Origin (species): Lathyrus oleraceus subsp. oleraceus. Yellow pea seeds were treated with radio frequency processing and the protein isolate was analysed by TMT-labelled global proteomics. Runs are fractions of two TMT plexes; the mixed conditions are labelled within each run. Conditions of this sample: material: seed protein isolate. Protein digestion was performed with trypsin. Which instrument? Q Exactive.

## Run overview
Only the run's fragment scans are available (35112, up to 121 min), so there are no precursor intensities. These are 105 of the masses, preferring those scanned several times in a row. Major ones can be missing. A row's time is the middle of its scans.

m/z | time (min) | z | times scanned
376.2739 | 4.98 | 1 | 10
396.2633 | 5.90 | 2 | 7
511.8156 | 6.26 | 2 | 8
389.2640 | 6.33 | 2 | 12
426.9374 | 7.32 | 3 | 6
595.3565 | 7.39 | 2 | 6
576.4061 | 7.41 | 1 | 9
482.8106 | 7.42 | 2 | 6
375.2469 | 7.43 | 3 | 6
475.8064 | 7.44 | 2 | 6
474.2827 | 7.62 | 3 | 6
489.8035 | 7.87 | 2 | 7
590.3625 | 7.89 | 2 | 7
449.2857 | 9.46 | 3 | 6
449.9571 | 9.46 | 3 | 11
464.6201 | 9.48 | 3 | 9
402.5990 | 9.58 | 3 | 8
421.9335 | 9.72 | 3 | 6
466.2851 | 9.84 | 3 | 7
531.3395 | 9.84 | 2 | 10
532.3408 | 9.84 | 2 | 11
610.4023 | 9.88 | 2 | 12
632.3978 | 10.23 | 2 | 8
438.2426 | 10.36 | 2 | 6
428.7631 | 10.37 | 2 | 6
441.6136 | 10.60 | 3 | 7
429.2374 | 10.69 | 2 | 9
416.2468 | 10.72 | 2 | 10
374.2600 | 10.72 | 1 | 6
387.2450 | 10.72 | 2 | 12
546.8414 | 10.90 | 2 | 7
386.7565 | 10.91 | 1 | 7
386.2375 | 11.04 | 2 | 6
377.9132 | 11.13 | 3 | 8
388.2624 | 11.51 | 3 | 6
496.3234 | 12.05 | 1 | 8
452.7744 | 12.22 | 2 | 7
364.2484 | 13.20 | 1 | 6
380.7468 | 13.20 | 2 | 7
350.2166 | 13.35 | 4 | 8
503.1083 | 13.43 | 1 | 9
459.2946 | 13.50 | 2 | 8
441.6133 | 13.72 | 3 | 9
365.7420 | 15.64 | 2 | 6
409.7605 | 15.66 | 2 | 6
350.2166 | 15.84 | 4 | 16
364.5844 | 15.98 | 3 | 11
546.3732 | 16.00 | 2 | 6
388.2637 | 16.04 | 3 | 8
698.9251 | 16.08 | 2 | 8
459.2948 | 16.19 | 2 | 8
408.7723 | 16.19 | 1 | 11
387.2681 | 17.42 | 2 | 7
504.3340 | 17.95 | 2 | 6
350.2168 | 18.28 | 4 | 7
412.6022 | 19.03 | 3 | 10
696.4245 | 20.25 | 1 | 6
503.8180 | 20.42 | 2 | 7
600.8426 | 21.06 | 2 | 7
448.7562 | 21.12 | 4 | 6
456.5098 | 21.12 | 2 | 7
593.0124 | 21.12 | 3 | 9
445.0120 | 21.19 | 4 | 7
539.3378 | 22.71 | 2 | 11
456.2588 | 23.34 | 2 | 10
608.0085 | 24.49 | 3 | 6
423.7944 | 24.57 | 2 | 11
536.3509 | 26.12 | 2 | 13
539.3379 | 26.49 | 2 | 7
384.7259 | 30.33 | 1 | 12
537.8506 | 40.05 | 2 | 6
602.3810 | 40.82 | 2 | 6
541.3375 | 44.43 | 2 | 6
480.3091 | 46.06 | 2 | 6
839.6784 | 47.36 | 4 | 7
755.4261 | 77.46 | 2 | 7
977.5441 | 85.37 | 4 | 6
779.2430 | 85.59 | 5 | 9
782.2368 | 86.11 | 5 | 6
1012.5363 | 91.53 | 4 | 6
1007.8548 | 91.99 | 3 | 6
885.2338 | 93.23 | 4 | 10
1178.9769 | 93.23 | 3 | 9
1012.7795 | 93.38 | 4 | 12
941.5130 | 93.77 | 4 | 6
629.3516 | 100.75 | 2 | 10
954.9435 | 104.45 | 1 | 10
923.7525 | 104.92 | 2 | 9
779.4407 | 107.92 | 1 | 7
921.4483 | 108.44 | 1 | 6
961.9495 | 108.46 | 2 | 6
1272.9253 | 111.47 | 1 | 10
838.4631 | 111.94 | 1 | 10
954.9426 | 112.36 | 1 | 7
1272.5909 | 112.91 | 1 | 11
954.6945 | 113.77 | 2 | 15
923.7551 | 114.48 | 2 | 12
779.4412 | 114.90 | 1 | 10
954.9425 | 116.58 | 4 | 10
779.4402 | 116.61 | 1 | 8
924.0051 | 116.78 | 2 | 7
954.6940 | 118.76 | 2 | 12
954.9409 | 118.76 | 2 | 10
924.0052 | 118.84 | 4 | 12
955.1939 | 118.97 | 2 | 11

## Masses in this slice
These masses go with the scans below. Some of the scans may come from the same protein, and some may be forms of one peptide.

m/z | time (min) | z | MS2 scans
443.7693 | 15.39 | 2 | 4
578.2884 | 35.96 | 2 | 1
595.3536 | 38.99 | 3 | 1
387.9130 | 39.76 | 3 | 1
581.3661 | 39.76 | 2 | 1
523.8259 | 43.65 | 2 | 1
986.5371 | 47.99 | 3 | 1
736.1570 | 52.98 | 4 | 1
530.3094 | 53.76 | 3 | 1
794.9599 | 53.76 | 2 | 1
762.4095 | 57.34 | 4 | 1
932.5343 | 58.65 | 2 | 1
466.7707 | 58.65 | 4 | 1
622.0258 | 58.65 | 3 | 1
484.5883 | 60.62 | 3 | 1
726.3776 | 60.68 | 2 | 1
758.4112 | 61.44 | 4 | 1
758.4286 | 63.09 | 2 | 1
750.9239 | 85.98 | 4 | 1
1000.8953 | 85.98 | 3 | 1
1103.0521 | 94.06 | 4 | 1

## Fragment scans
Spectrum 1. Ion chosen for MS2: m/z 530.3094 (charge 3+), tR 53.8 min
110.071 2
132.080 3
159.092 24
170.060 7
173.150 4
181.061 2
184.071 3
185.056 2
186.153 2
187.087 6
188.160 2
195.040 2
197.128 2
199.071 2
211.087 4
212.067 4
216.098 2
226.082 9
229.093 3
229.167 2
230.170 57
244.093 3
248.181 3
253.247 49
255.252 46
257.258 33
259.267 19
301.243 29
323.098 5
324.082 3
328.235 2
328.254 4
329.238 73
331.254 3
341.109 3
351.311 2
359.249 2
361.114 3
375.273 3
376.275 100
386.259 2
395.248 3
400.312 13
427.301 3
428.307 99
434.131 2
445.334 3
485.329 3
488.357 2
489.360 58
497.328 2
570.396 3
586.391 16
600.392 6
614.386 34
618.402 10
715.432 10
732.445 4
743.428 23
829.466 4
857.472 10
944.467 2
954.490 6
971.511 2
Annotated peaks: [(376.275, "y1"), (489.360, "y2"), (618.402, "y3"), (732.445, "y4"), (329.238, "b1"), (428.307, "b2"), (614.386, "b3"), (743.428, "b4"), (857.472, "b5"), (971.511, "b6"), (359.249, "y1-NH3"), (600.392, "y3-H2O"), (829.466, "y5-NH3"), (954.490, "b6-NH3"), (301.243, "a1"), (400.312, "a2"), (586.391, "a3"), (715.432, "a4"), (216.098, "int. EN-CO"), (226.082, "int. EN-H2O"), (229.093, "int. NN"), (244.093, "int. EN"), (159.092, "Imm-W"), (230.170, "cleaved tag")]
Sequence: [+229.1629]-VVWENNELK[+229.1629], 99%
From: dihydropyrimidinase (KIW84_020585, A0A9D4Y6S0)

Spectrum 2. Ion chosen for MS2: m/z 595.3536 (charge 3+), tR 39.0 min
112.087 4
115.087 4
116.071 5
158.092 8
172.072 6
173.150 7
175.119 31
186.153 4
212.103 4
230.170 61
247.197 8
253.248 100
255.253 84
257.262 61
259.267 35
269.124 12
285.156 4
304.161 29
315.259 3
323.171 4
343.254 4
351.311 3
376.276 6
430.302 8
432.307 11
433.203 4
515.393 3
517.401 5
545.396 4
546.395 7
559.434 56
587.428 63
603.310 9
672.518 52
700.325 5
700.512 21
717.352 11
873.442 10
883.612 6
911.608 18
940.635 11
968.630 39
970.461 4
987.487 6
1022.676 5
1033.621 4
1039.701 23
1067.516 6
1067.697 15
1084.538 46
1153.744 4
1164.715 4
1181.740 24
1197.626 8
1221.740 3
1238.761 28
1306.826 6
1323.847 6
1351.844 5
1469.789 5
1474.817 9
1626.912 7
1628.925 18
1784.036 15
Annotated peaks: [(175.119, "y1"), (304.161, "y2"), (433.203, "y3"), (603.310, "y5"), (717.352, "y6"), (873.442, "y8"), (987.487, "y9"), (1084.538, "y10"), (1197.626, "y11"), (587.428, "b1"), (700.512, "b2"), (911.608, "b4"), (968.630, "b5"), (1067.697, "b6"), (1181.740, "b7"), (1238.761, "b8"), (1351.844, "b9"), (158.092, "y1-NH3"), (700.325, "y6-NH3"), (970.461, "y9-NH3"), (1067.516, "y10-NH3"), (1164.715, "b7-NH3"), (1221.740, "b8-NH3"), (559.434, "a1"), (672.518, "a2"), (883.612, "a4"), (940.635, "a5"), (1039.701, "a6"), (1153.744, "a7"), (1323.847, "a9"), (1784.036, "p"), (172.072, "int. NG"), (212.103, "int. PN"), (269.124, "int. PNG"), (285.156, "int. NGI"), (112.087, "Imm-R-NH3"), (230.170, "cleaved tag")]
Sequence: [+229.1629]-K[+229.1629]IPNGVNGIEER, 99%
From: dihydropyrimidinase (KIW84_020585, A0A9D4Y6S0)

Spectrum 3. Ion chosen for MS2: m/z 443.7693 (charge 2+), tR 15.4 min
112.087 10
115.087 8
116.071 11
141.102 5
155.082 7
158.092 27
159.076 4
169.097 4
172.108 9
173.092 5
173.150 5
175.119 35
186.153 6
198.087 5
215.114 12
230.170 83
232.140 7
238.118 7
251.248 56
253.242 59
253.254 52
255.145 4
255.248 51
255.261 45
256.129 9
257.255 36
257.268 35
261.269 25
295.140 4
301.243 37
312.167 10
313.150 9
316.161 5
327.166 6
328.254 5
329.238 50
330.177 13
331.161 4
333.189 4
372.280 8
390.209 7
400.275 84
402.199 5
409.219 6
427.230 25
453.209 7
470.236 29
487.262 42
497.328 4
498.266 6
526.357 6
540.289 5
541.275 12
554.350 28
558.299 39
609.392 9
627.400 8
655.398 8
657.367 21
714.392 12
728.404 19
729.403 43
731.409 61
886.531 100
Annotated peaks: [(175.119, "y1"), (232.140, "y2"), (333.189, "y3"), (390.209, "y4"), (487.262, "y5"), (558.299, "y6"), (329.238, "b1"), (400.275, "b2"), (497.328, "b3"), (554.350, "b4"), (655.398, "b5"), (158.092, "y1-NH3"), (215.114, "y2-NH3"), (316.161, "y3-NH3"), (470.236, "y5-NH3"), (540.289, "y6-H2O"), (541.275, "y6-NH3"), (301.243, "a1"), (372.280, "a2"), (526.357, "a4"), (627.400, "a5"), (886.531, "p"), (238.118, "int. PGT-H2O"), (256.129, "int. PGT"), (313.150, "int. PGTG"), (327.166, "int. APGT"), (112.087, "Imm-R-NH3"), (230.170, "cleaved tag")]
Sequence: [+229.1629]-VAPGTGR, 99%
From: dihydropyrimidinase (KIW84_020585, A0A9D4Y6S0)

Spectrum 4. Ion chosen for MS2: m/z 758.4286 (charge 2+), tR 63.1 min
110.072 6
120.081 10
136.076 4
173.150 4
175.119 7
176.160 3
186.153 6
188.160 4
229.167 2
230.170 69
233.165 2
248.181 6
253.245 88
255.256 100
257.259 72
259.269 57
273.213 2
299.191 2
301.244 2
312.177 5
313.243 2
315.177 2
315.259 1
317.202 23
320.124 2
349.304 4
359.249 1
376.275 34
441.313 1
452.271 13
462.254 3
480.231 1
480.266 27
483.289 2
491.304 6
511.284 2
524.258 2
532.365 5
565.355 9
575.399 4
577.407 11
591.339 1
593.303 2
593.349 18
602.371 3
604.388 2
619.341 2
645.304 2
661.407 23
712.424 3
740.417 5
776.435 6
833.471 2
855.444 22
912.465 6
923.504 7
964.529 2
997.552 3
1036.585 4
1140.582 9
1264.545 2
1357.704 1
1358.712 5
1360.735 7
Annotated peaks: [(376.275, "y1"), (491.304, "y2"), (604.388, "y3"), (661.407, "y4"), (776.435, "y5"), (923.504, "y6"), (462.254, "y6(2+)"), (1036.585, "y7"), (317.202, "b1"), (480.266, "b2"), (593.349, "b3"), (740.417, "b4"), (855.444, "b5"), (912.465, "b6"), (1140.582, "b8"), (359.249, "y1-NH3"), (452.271, "a2"), (565.355, "a3"), (712.424, "a4"), (320.124, "int. FDG"), (120.081, "Imm-F"), (136.076, "Imm-Y"), (230.170, "cleaved tag")]
Sequence: [+229.1629]-SYLFDGLDK[+229.1629], 99%
From: dihydropyrimidinase (KIW84_020585, A0A9D4Y6S0)

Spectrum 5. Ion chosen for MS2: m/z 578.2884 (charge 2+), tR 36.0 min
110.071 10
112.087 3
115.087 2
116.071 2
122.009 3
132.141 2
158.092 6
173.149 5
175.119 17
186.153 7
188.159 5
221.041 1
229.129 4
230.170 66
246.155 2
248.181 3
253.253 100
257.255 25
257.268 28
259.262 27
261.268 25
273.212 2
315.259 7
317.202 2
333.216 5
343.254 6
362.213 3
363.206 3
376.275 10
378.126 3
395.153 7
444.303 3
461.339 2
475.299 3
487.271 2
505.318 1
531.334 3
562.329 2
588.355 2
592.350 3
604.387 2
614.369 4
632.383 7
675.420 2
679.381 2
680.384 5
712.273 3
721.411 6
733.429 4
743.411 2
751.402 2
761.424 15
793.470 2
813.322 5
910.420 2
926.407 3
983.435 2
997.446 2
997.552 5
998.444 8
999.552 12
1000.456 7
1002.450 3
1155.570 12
Annotated peaks: [(175.119, "y1"), (246.155, "y2"), (395.153, "y3"), (712.273, "y6"), (813.322, "y7"), (343.254, "b1"), (444.303, "b2"), (531.334, "b3"), (632.383, "b4"), (761.424, "b5"), (910.420, "b6"), (158.092, "y1-NH3"), (229.129, "y2-NH3"), (378.126, "y3-NH3"), (614.369, "b4-H2O"), (743.411, "b5-H2O"), (315.259, "a1"), (604.387, "a4"), (733.429, "a5"), (1155.570, "p"), (112.087, "Imm-R-NH3"), (230.170, "cleaved tag")]
Sequence: [+229.1629]-LTSTEC[+45.9877]AR, 90%
From: dihydropyrimidinase (KIW84_020585, A0A9D4Y6S0)

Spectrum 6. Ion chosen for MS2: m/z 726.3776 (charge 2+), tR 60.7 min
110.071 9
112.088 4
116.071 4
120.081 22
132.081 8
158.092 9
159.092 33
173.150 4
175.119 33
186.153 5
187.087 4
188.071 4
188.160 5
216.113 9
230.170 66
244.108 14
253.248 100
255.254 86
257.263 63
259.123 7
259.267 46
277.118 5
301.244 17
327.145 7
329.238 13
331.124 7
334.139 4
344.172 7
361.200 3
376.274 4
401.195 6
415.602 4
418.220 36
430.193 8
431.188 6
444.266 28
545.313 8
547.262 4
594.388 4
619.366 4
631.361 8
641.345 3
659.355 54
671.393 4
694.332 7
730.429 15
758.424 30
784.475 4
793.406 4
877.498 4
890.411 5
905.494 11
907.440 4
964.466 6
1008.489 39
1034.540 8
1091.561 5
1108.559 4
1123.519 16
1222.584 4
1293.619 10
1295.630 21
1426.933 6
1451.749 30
Annotated peaks: [(175.119, "y1"), (361.200, "y2"), (418.220, "y3"), (547.262, "y4"), (694.332, "y5"), (793.406, "y6"), (907.440, "y7"), (1008.489, "y8"), (1123.519, "y9"), (329.238, "b1"), (444.266, "b2"), (545.313, "b3"), (659.355, "b4"), (758.424, "b5"), (905.494, "b6"), (1034.540, "b7"), (1091.561, "b8"), (158.092, "y1-NH3"), (344.172, "y2-NH3"), (401.195, "y3-NH3"), (890.411, "y7-NH3"), (641.345, "b4-H2O"), (301.244, "a1"), (631.361, "a4"), (730.429, "a5"), (877.498, "a6"), (1451.749, "p"), (216.113, "int. GW-CO"), (244.108, "int. GW"), (277.118, "int. FE"), (331.124, "int. DTN"), (334.139, "int. FEG"), (430.193, "int. DTNV"), (112.088, "Imm-R-NH3"), (120.081, "Imm-F"), (159.092, "Imm-W"), (230.170, "cleaved tag")]
Sequence: [+229.1629]-VDTNVFEGWR, 99%
From: dihydropyrimidinase (KIW84_020585, A0A9D4Y6S0)

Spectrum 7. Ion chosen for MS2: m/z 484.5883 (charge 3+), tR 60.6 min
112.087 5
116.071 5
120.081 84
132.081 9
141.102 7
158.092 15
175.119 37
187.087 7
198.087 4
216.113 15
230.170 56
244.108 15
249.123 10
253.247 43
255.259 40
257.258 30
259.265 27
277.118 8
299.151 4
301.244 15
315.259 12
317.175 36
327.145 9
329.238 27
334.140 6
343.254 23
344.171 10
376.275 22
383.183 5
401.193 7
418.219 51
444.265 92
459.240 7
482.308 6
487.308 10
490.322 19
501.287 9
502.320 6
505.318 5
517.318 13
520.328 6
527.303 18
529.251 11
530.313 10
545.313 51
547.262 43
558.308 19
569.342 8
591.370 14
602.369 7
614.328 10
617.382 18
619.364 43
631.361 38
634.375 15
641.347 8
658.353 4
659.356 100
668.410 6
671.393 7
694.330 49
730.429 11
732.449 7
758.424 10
Same neutral mass as scan 6, at another charge and at about the same time. Recurring here: that scan's b2, b3, b4, b5, y1, y3, y4 and y5.
Annotated peaks: [(175.119, "y1"), (418.219, "y3"), (547.262, "y4"), (694.330, "y5"), (329.238, "b1"), (444.265, "b2"), (545.313, "b3"), (659.356, "b4"), (758.424, "b5"), (158.092, "y1-NH3"), (344.171, "y2-NH3"), (401.193, "y3-NH3"), (529.251, "y4-H2O"), (527.303, "b3-H2O"), (641.347, "b4-H2O"), (301.244, "a1"), (517.318, "a3"), (631.361, "a4"), (730.429, "a5"), (216.113, "int. GW-CO"), (244.108, "int. GW"), (249.123, "int. FE-CO"), (277.118, "int. FE"), (334.140, "int. FEG"), (112.087, "Imm-R-NH3"), (120.081, "Imm-F"), (230.170, "cleaved tag")]
Sequence: [+229.1629]-VDTNVFEGWR, 99%
From: dihydropyrimidinase (KIW84_020585, A0A9D4Y6S0)

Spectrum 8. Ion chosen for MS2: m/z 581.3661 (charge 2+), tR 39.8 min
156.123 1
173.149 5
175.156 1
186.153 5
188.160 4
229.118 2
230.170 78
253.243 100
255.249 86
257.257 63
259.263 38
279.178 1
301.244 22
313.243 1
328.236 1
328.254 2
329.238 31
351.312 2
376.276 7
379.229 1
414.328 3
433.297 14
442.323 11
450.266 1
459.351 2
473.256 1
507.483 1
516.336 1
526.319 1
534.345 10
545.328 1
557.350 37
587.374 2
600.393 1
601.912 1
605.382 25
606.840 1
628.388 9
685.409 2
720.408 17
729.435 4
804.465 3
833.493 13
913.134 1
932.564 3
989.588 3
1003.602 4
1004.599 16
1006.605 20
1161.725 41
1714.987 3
Annotated peaks: [(376.276, "y1"), (433.297, "y2"), (534.345, "y3"), (605.382, "y4"), (720.408, "y5"), (833.493, "y6"), (329.238, "b1"), (442.323, "b2"), (557.350, "b3"), (628.388, "b4"), (729.435, "b5"), (516.336, "y3-H2O"), (587.374, "y4-H2O"), (301.244, "a1"), (414.328, "a2"), (600.393, "a4"), (1161.725, "p"), (230.170, "cleaved tag")]
Sequence: [+229.1629]-VIDATGK[+229.1629], 99%
From: dihydropyrimidinase (KIW84_020585, A0A9D4Y6S0)

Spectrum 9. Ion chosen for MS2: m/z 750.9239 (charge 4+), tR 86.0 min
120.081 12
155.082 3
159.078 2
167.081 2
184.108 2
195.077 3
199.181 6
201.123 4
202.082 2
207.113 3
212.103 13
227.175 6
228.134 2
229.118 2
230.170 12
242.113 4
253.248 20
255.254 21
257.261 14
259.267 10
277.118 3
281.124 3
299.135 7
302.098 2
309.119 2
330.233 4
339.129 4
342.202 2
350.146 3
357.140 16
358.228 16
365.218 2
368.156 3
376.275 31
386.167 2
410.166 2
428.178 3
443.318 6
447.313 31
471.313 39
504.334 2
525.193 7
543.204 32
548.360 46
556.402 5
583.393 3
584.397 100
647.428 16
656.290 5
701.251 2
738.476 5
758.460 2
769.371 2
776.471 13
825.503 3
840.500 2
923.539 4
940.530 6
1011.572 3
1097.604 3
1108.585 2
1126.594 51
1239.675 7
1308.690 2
Annotated peaks: [(376.275, "y1"), (447.313, "y2"), (548.360, "y3"), (647.428, "y4"), (776.471, "y5"), (923.539, "y6"), (1097.604, "y8"), (1308.690, "y10"), (358.228, "b2"), (471.313, "b3"), (584.397, "b4"), (738.476, "b6"), (825.503, "b7"), (940.530, "b8"), (1011.572, "b9"), (1126.594, "b10"), (1239.675, "b11"), (758.460, "y5-H2O"), (1108.585, "b10-H2O"), (330.233, "a2"), (443.318, "a3"), (556.402, "a4"), (155.082, "int. PG"), (184.108, "int. NP-CO"), (199.181, "int. IL-CO"), (201.123, "int. VT"), (202.082, "int. NS"), (212.103, "int. NP"), (227.175, "int. IL"), (228.134, "int. LN"), (229.118, "int. DI"), (242.113, "int. PGS"), (277.118, "int. FE"), (281.124, "int. PNS-H2O"), (299.135, "int. PNS"), (302.098, "int. DAD"), (342.202, "int. DII"), (357.140, "int. PGSD"), (386.167, "int. PNSS"), (428.178, "int. PGSDA"), (543.204, "int. PGSDAD"), (120.081, "Imm-F"), (230.170, "cleaved tag")]
Sequence: [+229.1629]-GAILPGSDADIIILNPNSSFEVTAK[+229.1629], 99%
From: dihydropyrimidinase (KIW84_020585, A0A9D4Y6S0)

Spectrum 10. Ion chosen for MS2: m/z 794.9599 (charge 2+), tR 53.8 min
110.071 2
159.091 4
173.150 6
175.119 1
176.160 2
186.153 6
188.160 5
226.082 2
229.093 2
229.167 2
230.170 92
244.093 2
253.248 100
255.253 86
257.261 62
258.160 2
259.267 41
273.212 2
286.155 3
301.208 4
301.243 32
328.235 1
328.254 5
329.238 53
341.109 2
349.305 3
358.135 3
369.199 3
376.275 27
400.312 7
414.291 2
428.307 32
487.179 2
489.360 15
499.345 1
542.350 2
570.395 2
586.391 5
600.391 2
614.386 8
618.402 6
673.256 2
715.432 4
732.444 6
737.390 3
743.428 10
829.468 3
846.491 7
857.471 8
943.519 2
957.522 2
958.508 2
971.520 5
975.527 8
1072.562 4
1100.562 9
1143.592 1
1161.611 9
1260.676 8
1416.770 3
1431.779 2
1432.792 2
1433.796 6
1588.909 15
The same neutral mass as scan 1, in a different charge state and at about the same time. The peaks in common include scan 1's b3, b4, b5, b6, y1, y2, y3 and y4.
Annotated peaks: [(376.275, "y1"), (489.360, "y2"), (618.402, "y3"), (732.444, "y4"), (846.491, "y5"), (975.527, "y6"), (1161.611, "y7"), (1260.676, "y8"), (329.238, "b1"), (428.307, "b2"), (614.386, "b3"), (743.428, "b4"), (857.471, "b5"), (971.520, "b6"), (1100.562, "b7"), (600.391, "y3-H2O"), (829.468, "y5-NH3"), (957.522, "y6-H2O"), (958.508, "y6-NH3"), (1143.592, "y7-H2O"), (301.243, "a1"), (400.312, "a2"), (586.391, "a3"), (715.432, "a4"), (943.519, "a6"), (1072.562, "a7"), (1588.909, "p"), (358.135, "int. ENN"), (487.179, "int. ENNE"), (159.091, "Imm-W"), (230.170, "cleaved tag")]
Sequence: [+229.1629]-VVWENNELK[+229.1629], 99%
From: dihydropyrimidinase (KIW84_020585, A0A9D4Y6S0)

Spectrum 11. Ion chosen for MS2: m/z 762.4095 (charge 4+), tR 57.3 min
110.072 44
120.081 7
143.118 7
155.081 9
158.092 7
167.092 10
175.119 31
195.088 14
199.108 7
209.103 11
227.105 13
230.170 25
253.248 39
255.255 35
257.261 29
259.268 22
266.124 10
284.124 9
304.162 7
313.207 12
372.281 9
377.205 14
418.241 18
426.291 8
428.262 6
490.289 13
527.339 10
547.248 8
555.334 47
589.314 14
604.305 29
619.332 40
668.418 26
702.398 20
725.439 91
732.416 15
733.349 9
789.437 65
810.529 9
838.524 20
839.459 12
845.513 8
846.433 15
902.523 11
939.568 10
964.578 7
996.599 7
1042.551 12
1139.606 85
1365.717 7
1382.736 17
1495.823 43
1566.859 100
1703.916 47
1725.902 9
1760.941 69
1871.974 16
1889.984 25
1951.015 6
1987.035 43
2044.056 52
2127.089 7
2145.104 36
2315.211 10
Annotated peaks: [(175.119, "y1"), (418.241, "y4"), (604.305, "y6"), (733.349, "y7"), (846.433, "y8"), (1042.551, "y10"), (1139.606, "y11"), (1382.736, "y13"), (1495.823, "y14"), (1566.859, "y15"), (1703.916, "y16"), (1760.941, "y17"), (1889.984, "y18"), (1987.035, "y19"), (2044.056, "y20"), (2145.104, "y21"), (2315.211, "y23"), (377.205, "b1"), (490.289, "b2"), (619.332, "b3"), (732.416, "b4"), (789.437, "b5"), (902.523, "b6"), (158.092, "y1-NH3"), (1365.717, "y13-NH3"), (1871.974, "y18-H2O"), (2127.089, "y21-H2O"), (426.291, "b2-CH4SO"), (555.334, "b3-CH4SO"), (668.418, "b4-CH4SO"), (725.439, "b5-CH4SO"), (838.524, "b6-CH4SO"), (939.568, "b7-CH4SO"), (996.599, "b8-CH4SO"), (155.081, "int. GP"), (167.092, "int. GH-CO"), (195.088, "int. GH"), (209.103, "int. HA"), (266.124, "int. GHA"), (284.124, "int. GPE"), (428.262, "int. ALSR"), (110.072, "Imm-H"), (230.170, "cleaved tag")]
Sequence: [+229.1629]-M[+15.9949]IELGITGPEGHALSRPPVLEGEATAR, 99%
From: dihydropyrimidinase (KIW84_020585, A0A9D4Y6S0)

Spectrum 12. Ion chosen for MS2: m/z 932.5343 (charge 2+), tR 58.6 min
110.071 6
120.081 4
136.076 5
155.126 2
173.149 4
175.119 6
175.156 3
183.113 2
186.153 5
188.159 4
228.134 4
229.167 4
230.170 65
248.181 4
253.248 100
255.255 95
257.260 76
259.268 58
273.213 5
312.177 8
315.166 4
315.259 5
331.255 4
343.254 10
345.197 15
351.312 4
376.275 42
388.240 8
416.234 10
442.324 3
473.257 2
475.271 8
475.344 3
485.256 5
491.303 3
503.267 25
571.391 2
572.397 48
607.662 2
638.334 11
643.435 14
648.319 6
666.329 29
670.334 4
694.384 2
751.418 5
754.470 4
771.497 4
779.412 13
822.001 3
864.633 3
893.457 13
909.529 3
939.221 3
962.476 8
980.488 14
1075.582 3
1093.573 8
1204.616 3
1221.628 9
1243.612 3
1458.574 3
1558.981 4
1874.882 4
Annotated peaks: [(376.275, "y1"), (475.344, "y2"), (572.397, "y3"), (643.435, "y4"), (771.497, "y5"), (345.197, "b1"), (416.234, "b2"), (503.267, "b3"), (666.329, "b4"), (779.412, "b5"), (893.457, "b6"), (980.488, "b7"), (1093.573, "b8"), (1221.628, "b9"), (754.470, "y5-NH3"), (485.256, "b3-H2O"), (648.319, "b4-H2O"), (962.476, "b7-H2O"), (388.240, "a2"), (475.271, "a3"), (638.334, "a4"), (751.418, "a5"), (315.166, "int. LNS"), (136.076, "Imm-Y"), (230.170, "cleaved tag")]
Sequence: [+229.1629]-DASYLNSLQAPVK[+229.1629], 99%
From: dihydropyrimidinase (KIW84_020585, A0A9D4Y6S0)

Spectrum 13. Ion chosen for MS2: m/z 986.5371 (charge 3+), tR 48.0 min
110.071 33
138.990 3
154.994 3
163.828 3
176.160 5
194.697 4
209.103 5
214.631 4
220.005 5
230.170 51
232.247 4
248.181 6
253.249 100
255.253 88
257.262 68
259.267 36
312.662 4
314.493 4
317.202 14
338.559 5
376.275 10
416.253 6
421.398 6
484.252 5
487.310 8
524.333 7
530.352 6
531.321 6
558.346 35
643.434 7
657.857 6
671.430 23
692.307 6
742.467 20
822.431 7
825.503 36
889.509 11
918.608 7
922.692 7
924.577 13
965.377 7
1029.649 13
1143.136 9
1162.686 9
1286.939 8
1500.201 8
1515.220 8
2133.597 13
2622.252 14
Annotated peaks: [(376.275, "y1"), (918.608, "y4"), (524.333, "y5(2+)"), (1162.686, "y6"), (317.202, "b1"), (487.310, "b3"), (558.346, "b4"), (671.430, "b5"), (742.467, "b6"), (889.509, "b7"), (1029.649, "y5-H2O"), (825.503, "b7-CH4SO"), (924.577, "b8-CH4SO"), (530.352, "a4"), (643.434, "a5"), (110.071, "Imm-H"), (230.170, "cleaved tag")]
Sequence: [+229.1629]-SLGALAM[+15.9949]VHAENGDAIDEGQK[+229.1629]K[+229.1629], 90%
From: dihydropyrimidinase (KIW84_020585, A0A9D4Y6S0)

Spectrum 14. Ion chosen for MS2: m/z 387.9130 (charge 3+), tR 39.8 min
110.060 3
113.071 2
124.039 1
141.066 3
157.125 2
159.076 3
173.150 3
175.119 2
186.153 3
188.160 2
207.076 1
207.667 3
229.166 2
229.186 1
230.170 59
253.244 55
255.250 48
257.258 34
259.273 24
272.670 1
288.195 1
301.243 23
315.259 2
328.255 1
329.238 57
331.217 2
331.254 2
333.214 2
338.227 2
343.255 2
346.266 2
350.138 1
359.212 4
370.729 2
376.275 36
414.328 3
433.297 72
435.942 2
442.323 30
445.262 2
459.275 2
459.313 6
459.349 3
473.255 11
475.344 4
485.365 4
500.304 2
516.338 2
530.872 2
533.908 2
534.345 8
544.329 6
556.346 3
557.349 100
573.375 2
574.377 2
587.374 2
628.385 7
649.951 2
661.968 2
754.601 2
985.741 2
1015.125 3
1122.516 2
The same neutral mass as scan 8, in a different charge state and at about the same time. Shared peaks include that scan's b1, b2, b3, b4, y1, y2 and y3.
Annotated peaks: [(376.275, "y1"), (433.297, "y2"), (534.345, "y3"), (329.238, "b1"), (442.323, "b2"), (557.349, "b3"), (628.385, "b4"), (516.338, "y3-H2O"), (587.374, "y4-H2O"), (301.243, "a1"), (414.328, "a2"), (141.066, "int. TG-H2O"), (159.076, "int. TG"), (230.170, "cleaved tag")]
Sequence: [+229.1629]-VIDATGK[+229.1629], 98%
From: dihydropyrimidinase (KIW84_020585, A0A9D4Y6S0)

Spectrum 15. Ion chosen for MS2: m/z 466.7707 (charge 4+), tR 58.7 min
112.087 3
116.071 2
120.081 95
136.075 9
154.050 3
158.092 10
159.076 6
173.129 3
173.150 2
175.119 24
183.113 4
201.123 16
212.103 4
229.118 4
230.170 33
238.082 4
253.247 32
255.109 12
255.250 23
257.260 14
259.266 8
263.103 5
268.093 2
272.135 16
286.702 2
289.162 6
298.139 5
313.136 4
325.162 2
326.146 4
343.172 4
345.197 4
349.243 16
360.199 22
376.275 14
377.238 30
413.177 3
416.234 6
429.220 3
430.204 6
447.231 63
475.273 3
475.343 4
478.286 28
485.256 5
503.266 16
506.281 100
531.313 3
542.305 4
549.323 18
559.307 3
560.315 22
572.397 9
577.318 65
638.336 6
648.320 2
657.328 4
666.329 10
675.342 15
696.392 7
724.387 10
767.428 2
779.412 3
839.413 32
The same neutral mass as scan 12, in a different charge state and at about the same time. Shared peaks include scan 12's b1, b2, b3, b4, b5, y1, y2 and y3.
Annotated peaks: [(376.275, "y1"), (475.343, "y2"), (572.397, "y3"), (286.702, "y3(2+)"), (345.197, "b1"), (416.234, "b2"), (503.266, "b3"), (666.329, "b4"), (779.412, "b5"), (485.256, "b3-H2O"), (648.320, "b4-H2O"), (475.273, "a3"), (638.336, "a4"), (136.075, "Imm-Y"), (230.170, "cleaved tag")]
Sequence: [+229.1629]-DASYLNSLQAPVK[+229.1629], 90%
From: dihydropyrimidinase (KIW84_020585, A0A9D4Y6S0)

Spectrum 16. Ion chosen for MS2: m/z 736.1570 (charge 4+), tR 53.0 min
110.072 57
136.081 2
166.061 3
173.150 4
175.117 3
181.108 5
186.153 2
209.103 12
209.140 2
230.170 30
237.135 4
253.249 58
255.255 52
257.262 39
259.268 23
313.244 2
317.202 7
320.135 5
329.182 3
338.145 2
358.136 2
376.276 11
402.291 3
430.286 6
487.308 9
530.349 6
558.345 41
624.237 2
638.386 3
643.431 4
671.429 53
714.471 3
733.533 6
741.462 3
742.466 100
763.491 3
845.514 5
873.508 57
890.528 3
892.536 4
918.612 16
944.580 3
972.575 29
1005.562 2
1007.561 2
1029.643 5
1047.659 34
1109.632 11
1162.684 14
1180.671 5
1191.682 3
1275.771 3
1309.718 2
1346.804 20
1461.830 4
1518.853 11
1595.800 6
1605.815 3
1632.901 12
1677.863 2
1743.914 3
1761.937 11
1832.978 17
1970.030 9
Compared with scan 13, the neutral mass is about 15.99 Da lighter. Shared peaks include that scan's b1, b3, b4, b5, b6, y1, y4 and y6. Moved by the same mass: scan 13's b7 to 873.508.
Annotated peaks: [(376.276, "y1"), (733.533, "y2"), (918.612, "y4"), (1047.659, "y5"), (1162.684, "y6"), (1275.771, "y7"), (638.386, "y7(2+)"), (1346.804, "y8"), (1461.830, "y9"), (1518.853, "y10"), (1632.901, "y11"), (1761.937, "y12"), (1832.978, "y13"), (1970.030, "y14"), (317.202, "b1"), (430.286, "b2"), (487.308, "b3"), (558.345, "b4"), (671.429, "b5"), (742.466, "b6"), (873.508, "b7"), (972.575, "b8"), (1109.632, "b9"), (1180.671, "b10"), (1309.718, "b11"), (1595.800, "b14"), (1029.643, "y5-H2O"), (1743.914, "y12-H2O"), (402.291, "a2"), (530.349, "a4"), (643.431, "a5"), (714.471, "a6"), (845.514, "a7"), (944.580, "a8"), (181.108, "int. HA-CO"), (209.103, "int. HA"), (209.140, "int. VH-CO"), (237.135, "int. VH"), (320.135, "int. HAE-H2O"), (338.145, "int. HAE"), (358.136, "int. NGDA"), (110.072, "Imm-H"), (230.170, "cleaved tag")]
Sequence: [+229.1629]-SLGALAMVHAENGDAIDEGQK[+229.1629]K[+229.1629], 99%
From: dihydropyrimidinase (KIW84_020585, A0A9D4Y6S0)

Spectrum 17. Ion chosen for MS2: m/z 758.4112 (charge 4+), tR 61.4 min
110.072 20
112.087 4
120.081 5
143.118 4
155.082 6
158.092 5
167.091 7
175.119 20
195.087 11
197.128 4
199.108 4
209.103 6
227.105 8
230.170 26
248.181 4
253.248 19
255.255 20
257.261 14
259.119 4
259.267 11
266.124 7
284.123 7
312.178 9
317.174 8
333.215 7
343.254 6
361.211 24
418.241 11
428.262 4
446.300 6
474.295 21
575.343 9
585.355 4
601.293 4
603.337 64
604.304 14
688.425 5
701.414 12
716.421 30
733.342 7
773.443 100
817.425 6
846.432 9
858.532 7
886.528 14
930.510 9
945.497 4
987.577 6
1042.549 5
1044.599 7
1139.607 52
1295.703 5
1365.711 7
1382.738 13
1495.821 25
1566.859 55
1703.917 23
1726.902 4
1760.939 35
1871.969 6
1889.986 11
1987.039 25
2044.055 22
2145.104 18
Compared with scan 11, the neutral mass is about 15.99 Da lighter. Recurring here: scan 11's y14, y15, y16, y17, y18, y19, y20 and y21. Moved by the same mass: that scan's b1 to 361.211, b2 to 474.295, b3 to 603.337, b4 to 716.421, b5 to 773.443.
Annotated peaks: [(175.119, "y1"), (418.241, "y4"), (604.304, "y6"), (733.342, "y7"), (846.432, "y8"), (945.497, "y9"), (1042.549, "y10"), (1139.607, "y11"), (1295.703, "y12"), (1382.738, "y13"), (1495.821, "y14"), (1566.859, "y15"), (1703.917, "y16"), (1760.939, "y17"), (1889.986, "y18"), (1987.039, "y19"), (2044.055, "y20"), (2145.104, "y21"), (361.211, "b1"), (474.295, "b2"), (603.337, "b3"), (716.421, "b4"), (773.443, "b5"), (886.528, "b6"), (987.577, "b7"), (1044.599, "b8"), (158.092, "y1-NH3"), (1365.711, "y13-NH3"), (1871.969, "y18-H2O"), (333.215, "a1"), (446.300, "a2"), (575.343, "a3"), (688.425, "a4"), (858.532, "a6"), (155.082, "int. GP"), (167.091, "int. GH-CO"), (195.087, "int. GH"), (197.128, "int. PV"), (209.103, "int. HA"), (266.124, "int. GHA"), (284.123, "int. GPE"), (428.262, "int. ALSR"), (110.072, "Imm-H"), (112.087, "Imm-R-NH3"), (230.170, "cleaved tag")]
Sequence: [+229.1629]-MIELGITGPEGHALSRPPVLEGEATAR, 99%
From: dihydropyrimidinase (KIW84_020585, A0A9D4Y6S0)

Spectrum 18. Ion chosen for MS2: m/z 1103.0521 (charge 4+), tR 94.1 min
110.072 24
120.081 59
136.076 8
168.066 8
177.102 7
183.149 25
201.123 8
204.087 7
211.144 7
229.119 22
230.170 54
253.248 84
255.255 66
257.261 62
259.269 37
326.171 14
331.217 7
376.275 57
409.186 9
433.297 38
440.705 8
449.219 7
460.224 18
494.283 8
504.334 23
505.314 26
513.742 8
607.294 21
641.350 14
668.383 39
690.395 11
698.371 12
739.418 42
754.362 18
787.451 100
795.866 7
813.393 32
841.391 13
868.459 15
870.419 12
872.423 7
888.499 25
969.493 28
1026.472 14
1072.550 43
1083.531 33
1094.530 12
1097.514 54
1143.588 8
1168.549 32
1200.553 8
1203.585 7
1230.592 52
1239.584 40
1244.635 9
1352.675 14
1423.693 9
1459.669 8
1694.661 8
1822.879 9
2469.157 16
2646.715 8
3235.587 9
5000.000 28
Annotated peaks: [(376.275, "y1"), (505.314, "y2"), (668.383, "y3"), (739.418, "y4"), (868.459, "y5"), (1072.550, "y7"), (1143.588, "y8"), (1244.635, "y9"), (460.224, "b2"), (607.294, "b3"), (754.362, "b4"), (841.391, "b5"), (1026.472, "b7"), (1097.514, "b8"), (1168.549, "b9"), (1239.584, "b10"), (1352.675, "b11"), (1423.693, "b12"), (1822.879, "b17-CH4SO"), (813.393, "a5"), (326.171, "int. PID"), (110.072, "Imm-H"), (120.081, "Imm-F"), (136.076, "Imm-Y"), (230.170, "cleaved tag")]
Sequence: [+229.1629]-DDFFSGQAAALAGGTTM[+15.9949]HIDFAIPIDGSLTAGFEAYEK[+229.1629], 90%
From: dihydropyrimidinase (KIW84_020585, A0A9D4Y6S0)

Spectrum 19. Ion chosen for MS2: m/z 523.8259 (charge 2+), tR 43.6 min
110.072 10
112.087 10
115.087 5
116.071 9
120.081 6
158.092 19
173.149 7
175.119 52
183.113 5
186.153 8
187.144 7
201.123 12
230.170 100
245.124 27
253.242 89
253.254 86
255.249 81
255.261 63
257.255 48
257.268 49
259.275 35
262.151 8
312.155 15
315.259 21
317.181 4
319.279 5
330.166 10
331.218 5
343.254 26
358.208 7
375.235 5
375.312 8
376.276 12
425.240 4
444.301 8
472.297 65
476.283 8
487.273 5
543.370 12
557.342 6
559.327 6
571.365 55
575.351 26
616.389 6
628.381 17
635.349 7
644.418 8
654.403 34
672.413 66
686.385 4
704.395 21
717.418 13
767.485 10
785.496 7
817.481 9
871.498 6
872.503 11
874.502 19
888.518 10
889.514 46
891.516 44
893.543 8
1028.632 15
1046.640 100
Annotated peaks: [(175.119, "y1"), (262.151, "y2"), (375.235, "y3"), (476.283, "y4"), (575.351, "y5"), (704.395, "y6"), (343.254, "b1"), (472.297, "b2"), (571.365, "b3"), (672.413, "b4"), (785.496, "b5"), (158.092, "y1-NH3"), (245.124, "y2-NH3"), (358.208, "y3-NH3"), (557.342, "y5-H2O"), (686.385, "y6-H2O"), (654.403, "b4-H2O"), (767.485, "b5-H2O"), (315.259, "a1"), (444.301, "a2"), (543.370, "a3"), (644.418, "a4"), (1046.640, "p"), (312.155, "int. EVT-H2O"), (330.166, "int. EVT"), (112.087, "Imm-R-NH3"), (230.170, "cleaved tag")]
Sequence: [+229.1629]-IEVTISR, 99%
From: dihydropyrimidinase (KIW84_020585, A0A9D4Y6S0)

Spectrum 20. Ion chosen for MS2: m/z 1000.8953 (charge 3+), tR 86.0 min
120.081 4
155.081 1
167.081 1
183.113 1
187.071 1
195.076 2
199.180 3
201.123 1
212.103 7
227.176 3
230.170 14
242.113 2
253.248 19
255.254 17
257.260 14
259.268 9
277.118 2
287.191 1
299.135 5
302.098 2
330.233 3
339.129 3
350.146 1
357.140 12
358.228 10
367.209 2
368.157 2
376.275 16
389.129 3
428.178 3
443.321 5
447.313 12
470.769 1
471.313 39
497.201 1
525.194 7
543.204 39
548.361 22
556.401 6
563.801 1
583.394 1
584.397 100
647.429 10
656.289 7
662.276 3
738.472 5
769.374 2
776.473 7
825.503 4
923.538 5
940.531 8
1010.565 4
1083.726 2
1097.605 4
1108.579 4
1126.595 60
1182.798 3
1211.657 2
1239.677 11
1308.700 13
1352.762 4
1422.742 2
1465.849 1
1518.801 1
Same neutral mass as scan 9, at another charge and at about the same time. Recurring here: that scan's y1, y2, y3, y4, y5, y6, y8 and y10.
Annotated peaks: [(376.275, "y1"), (447.313, "y2"), (548.361, "y3"), (647.429, "y4"), (776.473, "y5"), (923.538, "y6"), (1010.565, "y7"), (1097.605, "y8"), (1211.657, "y9"), (1308.700, "y10"), (1422.742, "y11"), (287.191, "b1"), (358.228, "b2"), (471.313, "b3"), (584.397, "b4"), (738.472, "b6"), (825.503, "b7"), (940.531, "b8"), (1126.595, "b10"), (1239.677, "b11"), (1352.762, "b12"), (1465.849, "b13"), (1518.801, "y12-NH3"), (1108.579, "b10-H2O"), (330.233, "a2"), (443.321, "a3"), (556.401, "a4"), (155.081, "int. PG"), (183.113, "int. VT-H2O"), (187.071, "int. DA"), (199.180, "int. IL-CO"), (201.123, "int. VT"), (212.103, "int. NP"), (227.176, "int. IL"), (242.113, "int. PGS"), (277.118, "int. FE"), (299.135, "int. PNS"), (302.098, "int. DAD"), (357.140, "int. PGSD"), (389.129, "int. SDAD"), (428.178, "int. PGSDA"), (543.204, "int. PGSDAD"), (662.276, "int. PNSSFE"), (120.081, "Imm-F"), (230.170, "cleaved tag")]
Sequence: [+229.1629]-GAILPGSDADIIILNPNSSFEVTAK[+229.1629], 99%
From: dihydropyrimidinase (KIW84_020585, A0A9D4Y6S0)

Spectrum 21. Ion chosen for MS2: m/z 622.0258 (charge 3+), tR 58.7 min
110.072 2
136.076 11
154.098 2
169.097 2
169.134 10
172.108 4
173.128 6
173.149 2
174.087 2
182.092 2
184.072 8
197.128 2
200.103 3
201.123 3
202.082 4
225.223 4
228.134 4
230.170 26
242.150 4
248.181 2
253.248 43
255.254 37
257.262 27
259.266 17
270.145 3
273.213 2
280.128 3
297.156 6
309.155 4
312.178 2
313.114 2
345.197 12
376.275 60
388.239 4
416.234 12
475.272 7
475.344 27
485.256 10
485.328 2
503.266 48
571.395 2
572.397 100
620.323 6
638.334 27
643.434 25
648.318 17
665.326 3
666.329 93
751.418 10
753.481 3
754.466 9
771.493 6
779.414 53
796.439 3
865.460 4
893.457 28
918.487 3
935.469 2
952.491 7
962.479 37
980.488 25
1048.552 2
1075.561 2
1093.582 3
Same neutral mass as scan 12, in a different charge state and at about the same time. Recurring here: scan 12's b6, b7, b8, y1, y2, y3, y4 and y5.
Annotated peaks: [(376.275, "y1"), (475.344, "y2"), (572.397, "y3"), (643.434, "y4"), (771.493, "y5"), (345.197, "b1"), (416.234, "b2"), (503.266, "b3"), (666.329, "b4"), (779.414, "b5"), (893.457, "b6"), (980.488, "b7"), (1093.582, "b8"), (754.466, "y5-NH3"), (485.256, "b3-H2O"), (648.318, "b4-H2O"), (962.479, "b7-H2O"), (1075.561, "b8-H2O"), (388.239, "a2"), (475.272, "a3"), (638.334, "a4"), (751.418, "a5"), (865.460, "a6"), (952.491, "a7"), (169.097, "int. AP"), (169.134, "int. PV-CO"), (172.108, "int. QA-CO"), (173.128, "int. SL-CO"), (174.087, "int. NS-CO"), (184.072, "int. NS-H2O"), (197.128, "int. PV"), (200.103, "int. QA"), (201.123, "int. SL"), (202.082, "int. NS"), (228.134, "int. LN"), (242.150, "int. LQ"), (297.156, "int. QAP"), (136.076, "Imm-Y"), (230.170, "cleaved tag")]
Sequence: [+229.1629]-DASYLNSLQAPVK[+229.1629], 99%
From: dihydropyrimidinase (KIW84_020585, A0A9D4Y6S0)

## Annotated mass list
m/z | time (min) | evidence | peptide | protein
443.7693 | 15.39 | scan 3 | [+229.1629]-VAPGTGR | dihydropyrimidinase (A0A9D4Y6S0)
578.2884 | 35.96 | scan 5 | [+229.1629]-LTSTEC[+45.9877]AR | dihydropyrimidinase (A0A9D4Y6S0)
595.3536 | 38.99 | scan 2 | [+229.1629]-K[+229.1629]IPNGVNGIEER | dihydropyrimidinase (A0A9D4Y6S0)
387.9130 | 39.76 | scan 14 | [+229.1629]-VIDATGK[+229.1629] | dihydropyrimidinase (A0A9D4Y6S0)
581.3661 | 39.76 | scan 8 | [+229.1629]-VIDATGK[+229.1629] | dihydropyrimidinase (A0A9D4Y6S0)
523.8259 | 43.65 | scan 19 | [+229.1629]-IEVTISR | dihydropyrimidinase (A0A9D4Y6S0)
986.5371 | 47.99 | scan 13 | [+229.1629]-SLGALAM[+15.9949]VHAENGDAIDEGQK[+229.1629]K[+229.1629] | dihydropyrimidinase (A0A9D4Y6S0)
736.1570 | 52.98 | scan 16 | [+229.1629]-SLGALAMVHAENGDAIDEGQK[+229.1629]K[+229.1629] | dihydropyrimidinase (A0A9D4Y6S0)
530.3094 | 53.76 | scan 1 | [+229.1629]-VVWENNELK[+229.1629] | dihydropyrimidinase (A0A9D4Y6S0)
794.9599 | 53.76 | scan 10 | [+229.1629]-VVWENNELK[+229.1629] | dihydropyrimidinase (A0A9D4Y6S0)
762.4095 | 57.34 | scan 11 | [+229.1629]-M[+15.9949]IELGITGPEGHALSRPPVLEGEATAR | dihydropyrimidinase (A0A9D4Y6S0)
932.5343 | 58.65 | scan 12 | [+229.1629]-DASYLNSLQAPVK[+229.1629] | dihydropyrimidinase (A0A9D4Y6S0)
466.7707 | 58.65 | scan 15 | [+229.1629]-DASYLNSLQAPVK[+229.1629] | dihydropyrimidinase (A0A9D4Y6S0)
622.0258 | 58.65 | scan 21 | [+229.1629]-DASYLNSLQAPVK[+229.1629] | dihydropyrimidinase (A0A9D4Y6S0)
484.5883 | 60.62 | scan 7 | [+229.1629]-VDTNVFEGWR | dihydropyrimidinase (A0A9D4Y6S0)
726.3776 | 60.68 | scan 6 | [+229.1629]-VDTNVFEGWR | dihydropyrimidinase (A0A9D4Y6S0)
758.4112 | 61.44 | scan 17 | [+229.1629]-MIELGITGPEGHALSRPPVLEGEATAR | dihydropyrimidinase (A0A9D4Y6S0)
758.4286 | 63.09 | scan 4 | [+229.1629]-SYLFDGLDK[+229.1629] | dihydropyrimidinase (A0A9D4Y6S0)
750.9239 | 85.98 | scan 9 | [+229.1629]-GAILPGSDADIIILNPNSSFEVTAK[+229.1629] | dihydropyrimidinase (A0A9D4Y6S0)
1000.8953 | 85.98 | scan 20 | [+229.1629]-GAILPGSDADIIILNPNSSFEVTAK[+229.1629] | dihydropyrimidinase (A0A9D4Y6S0)
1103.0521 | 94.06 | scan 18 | [+229.1629]-DDFFSGQAAALAGGTTM[+15.9949]HIDFAIPIDGSLTAGFEAYEK[+229.1629] | dihydropyrimidinase (A0A9D4Y6S0)

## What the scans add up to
- Scans 1, 2, 3, 4, 5, 6, 7, 8, 9, 10, 11, 12, 13, 14, 15, 16, 17, 18, 19, 20 and 21: 13 peptides of dihydropyrimidinase (KIW84_020585, A0A9D4Y6S0). These scans cover residues 100-106, 130-167, 230-278, 389-400, 422-429, 438-462, 468-477, 482-488, 491-506, 514-522 and 524-536 of its 542 residues.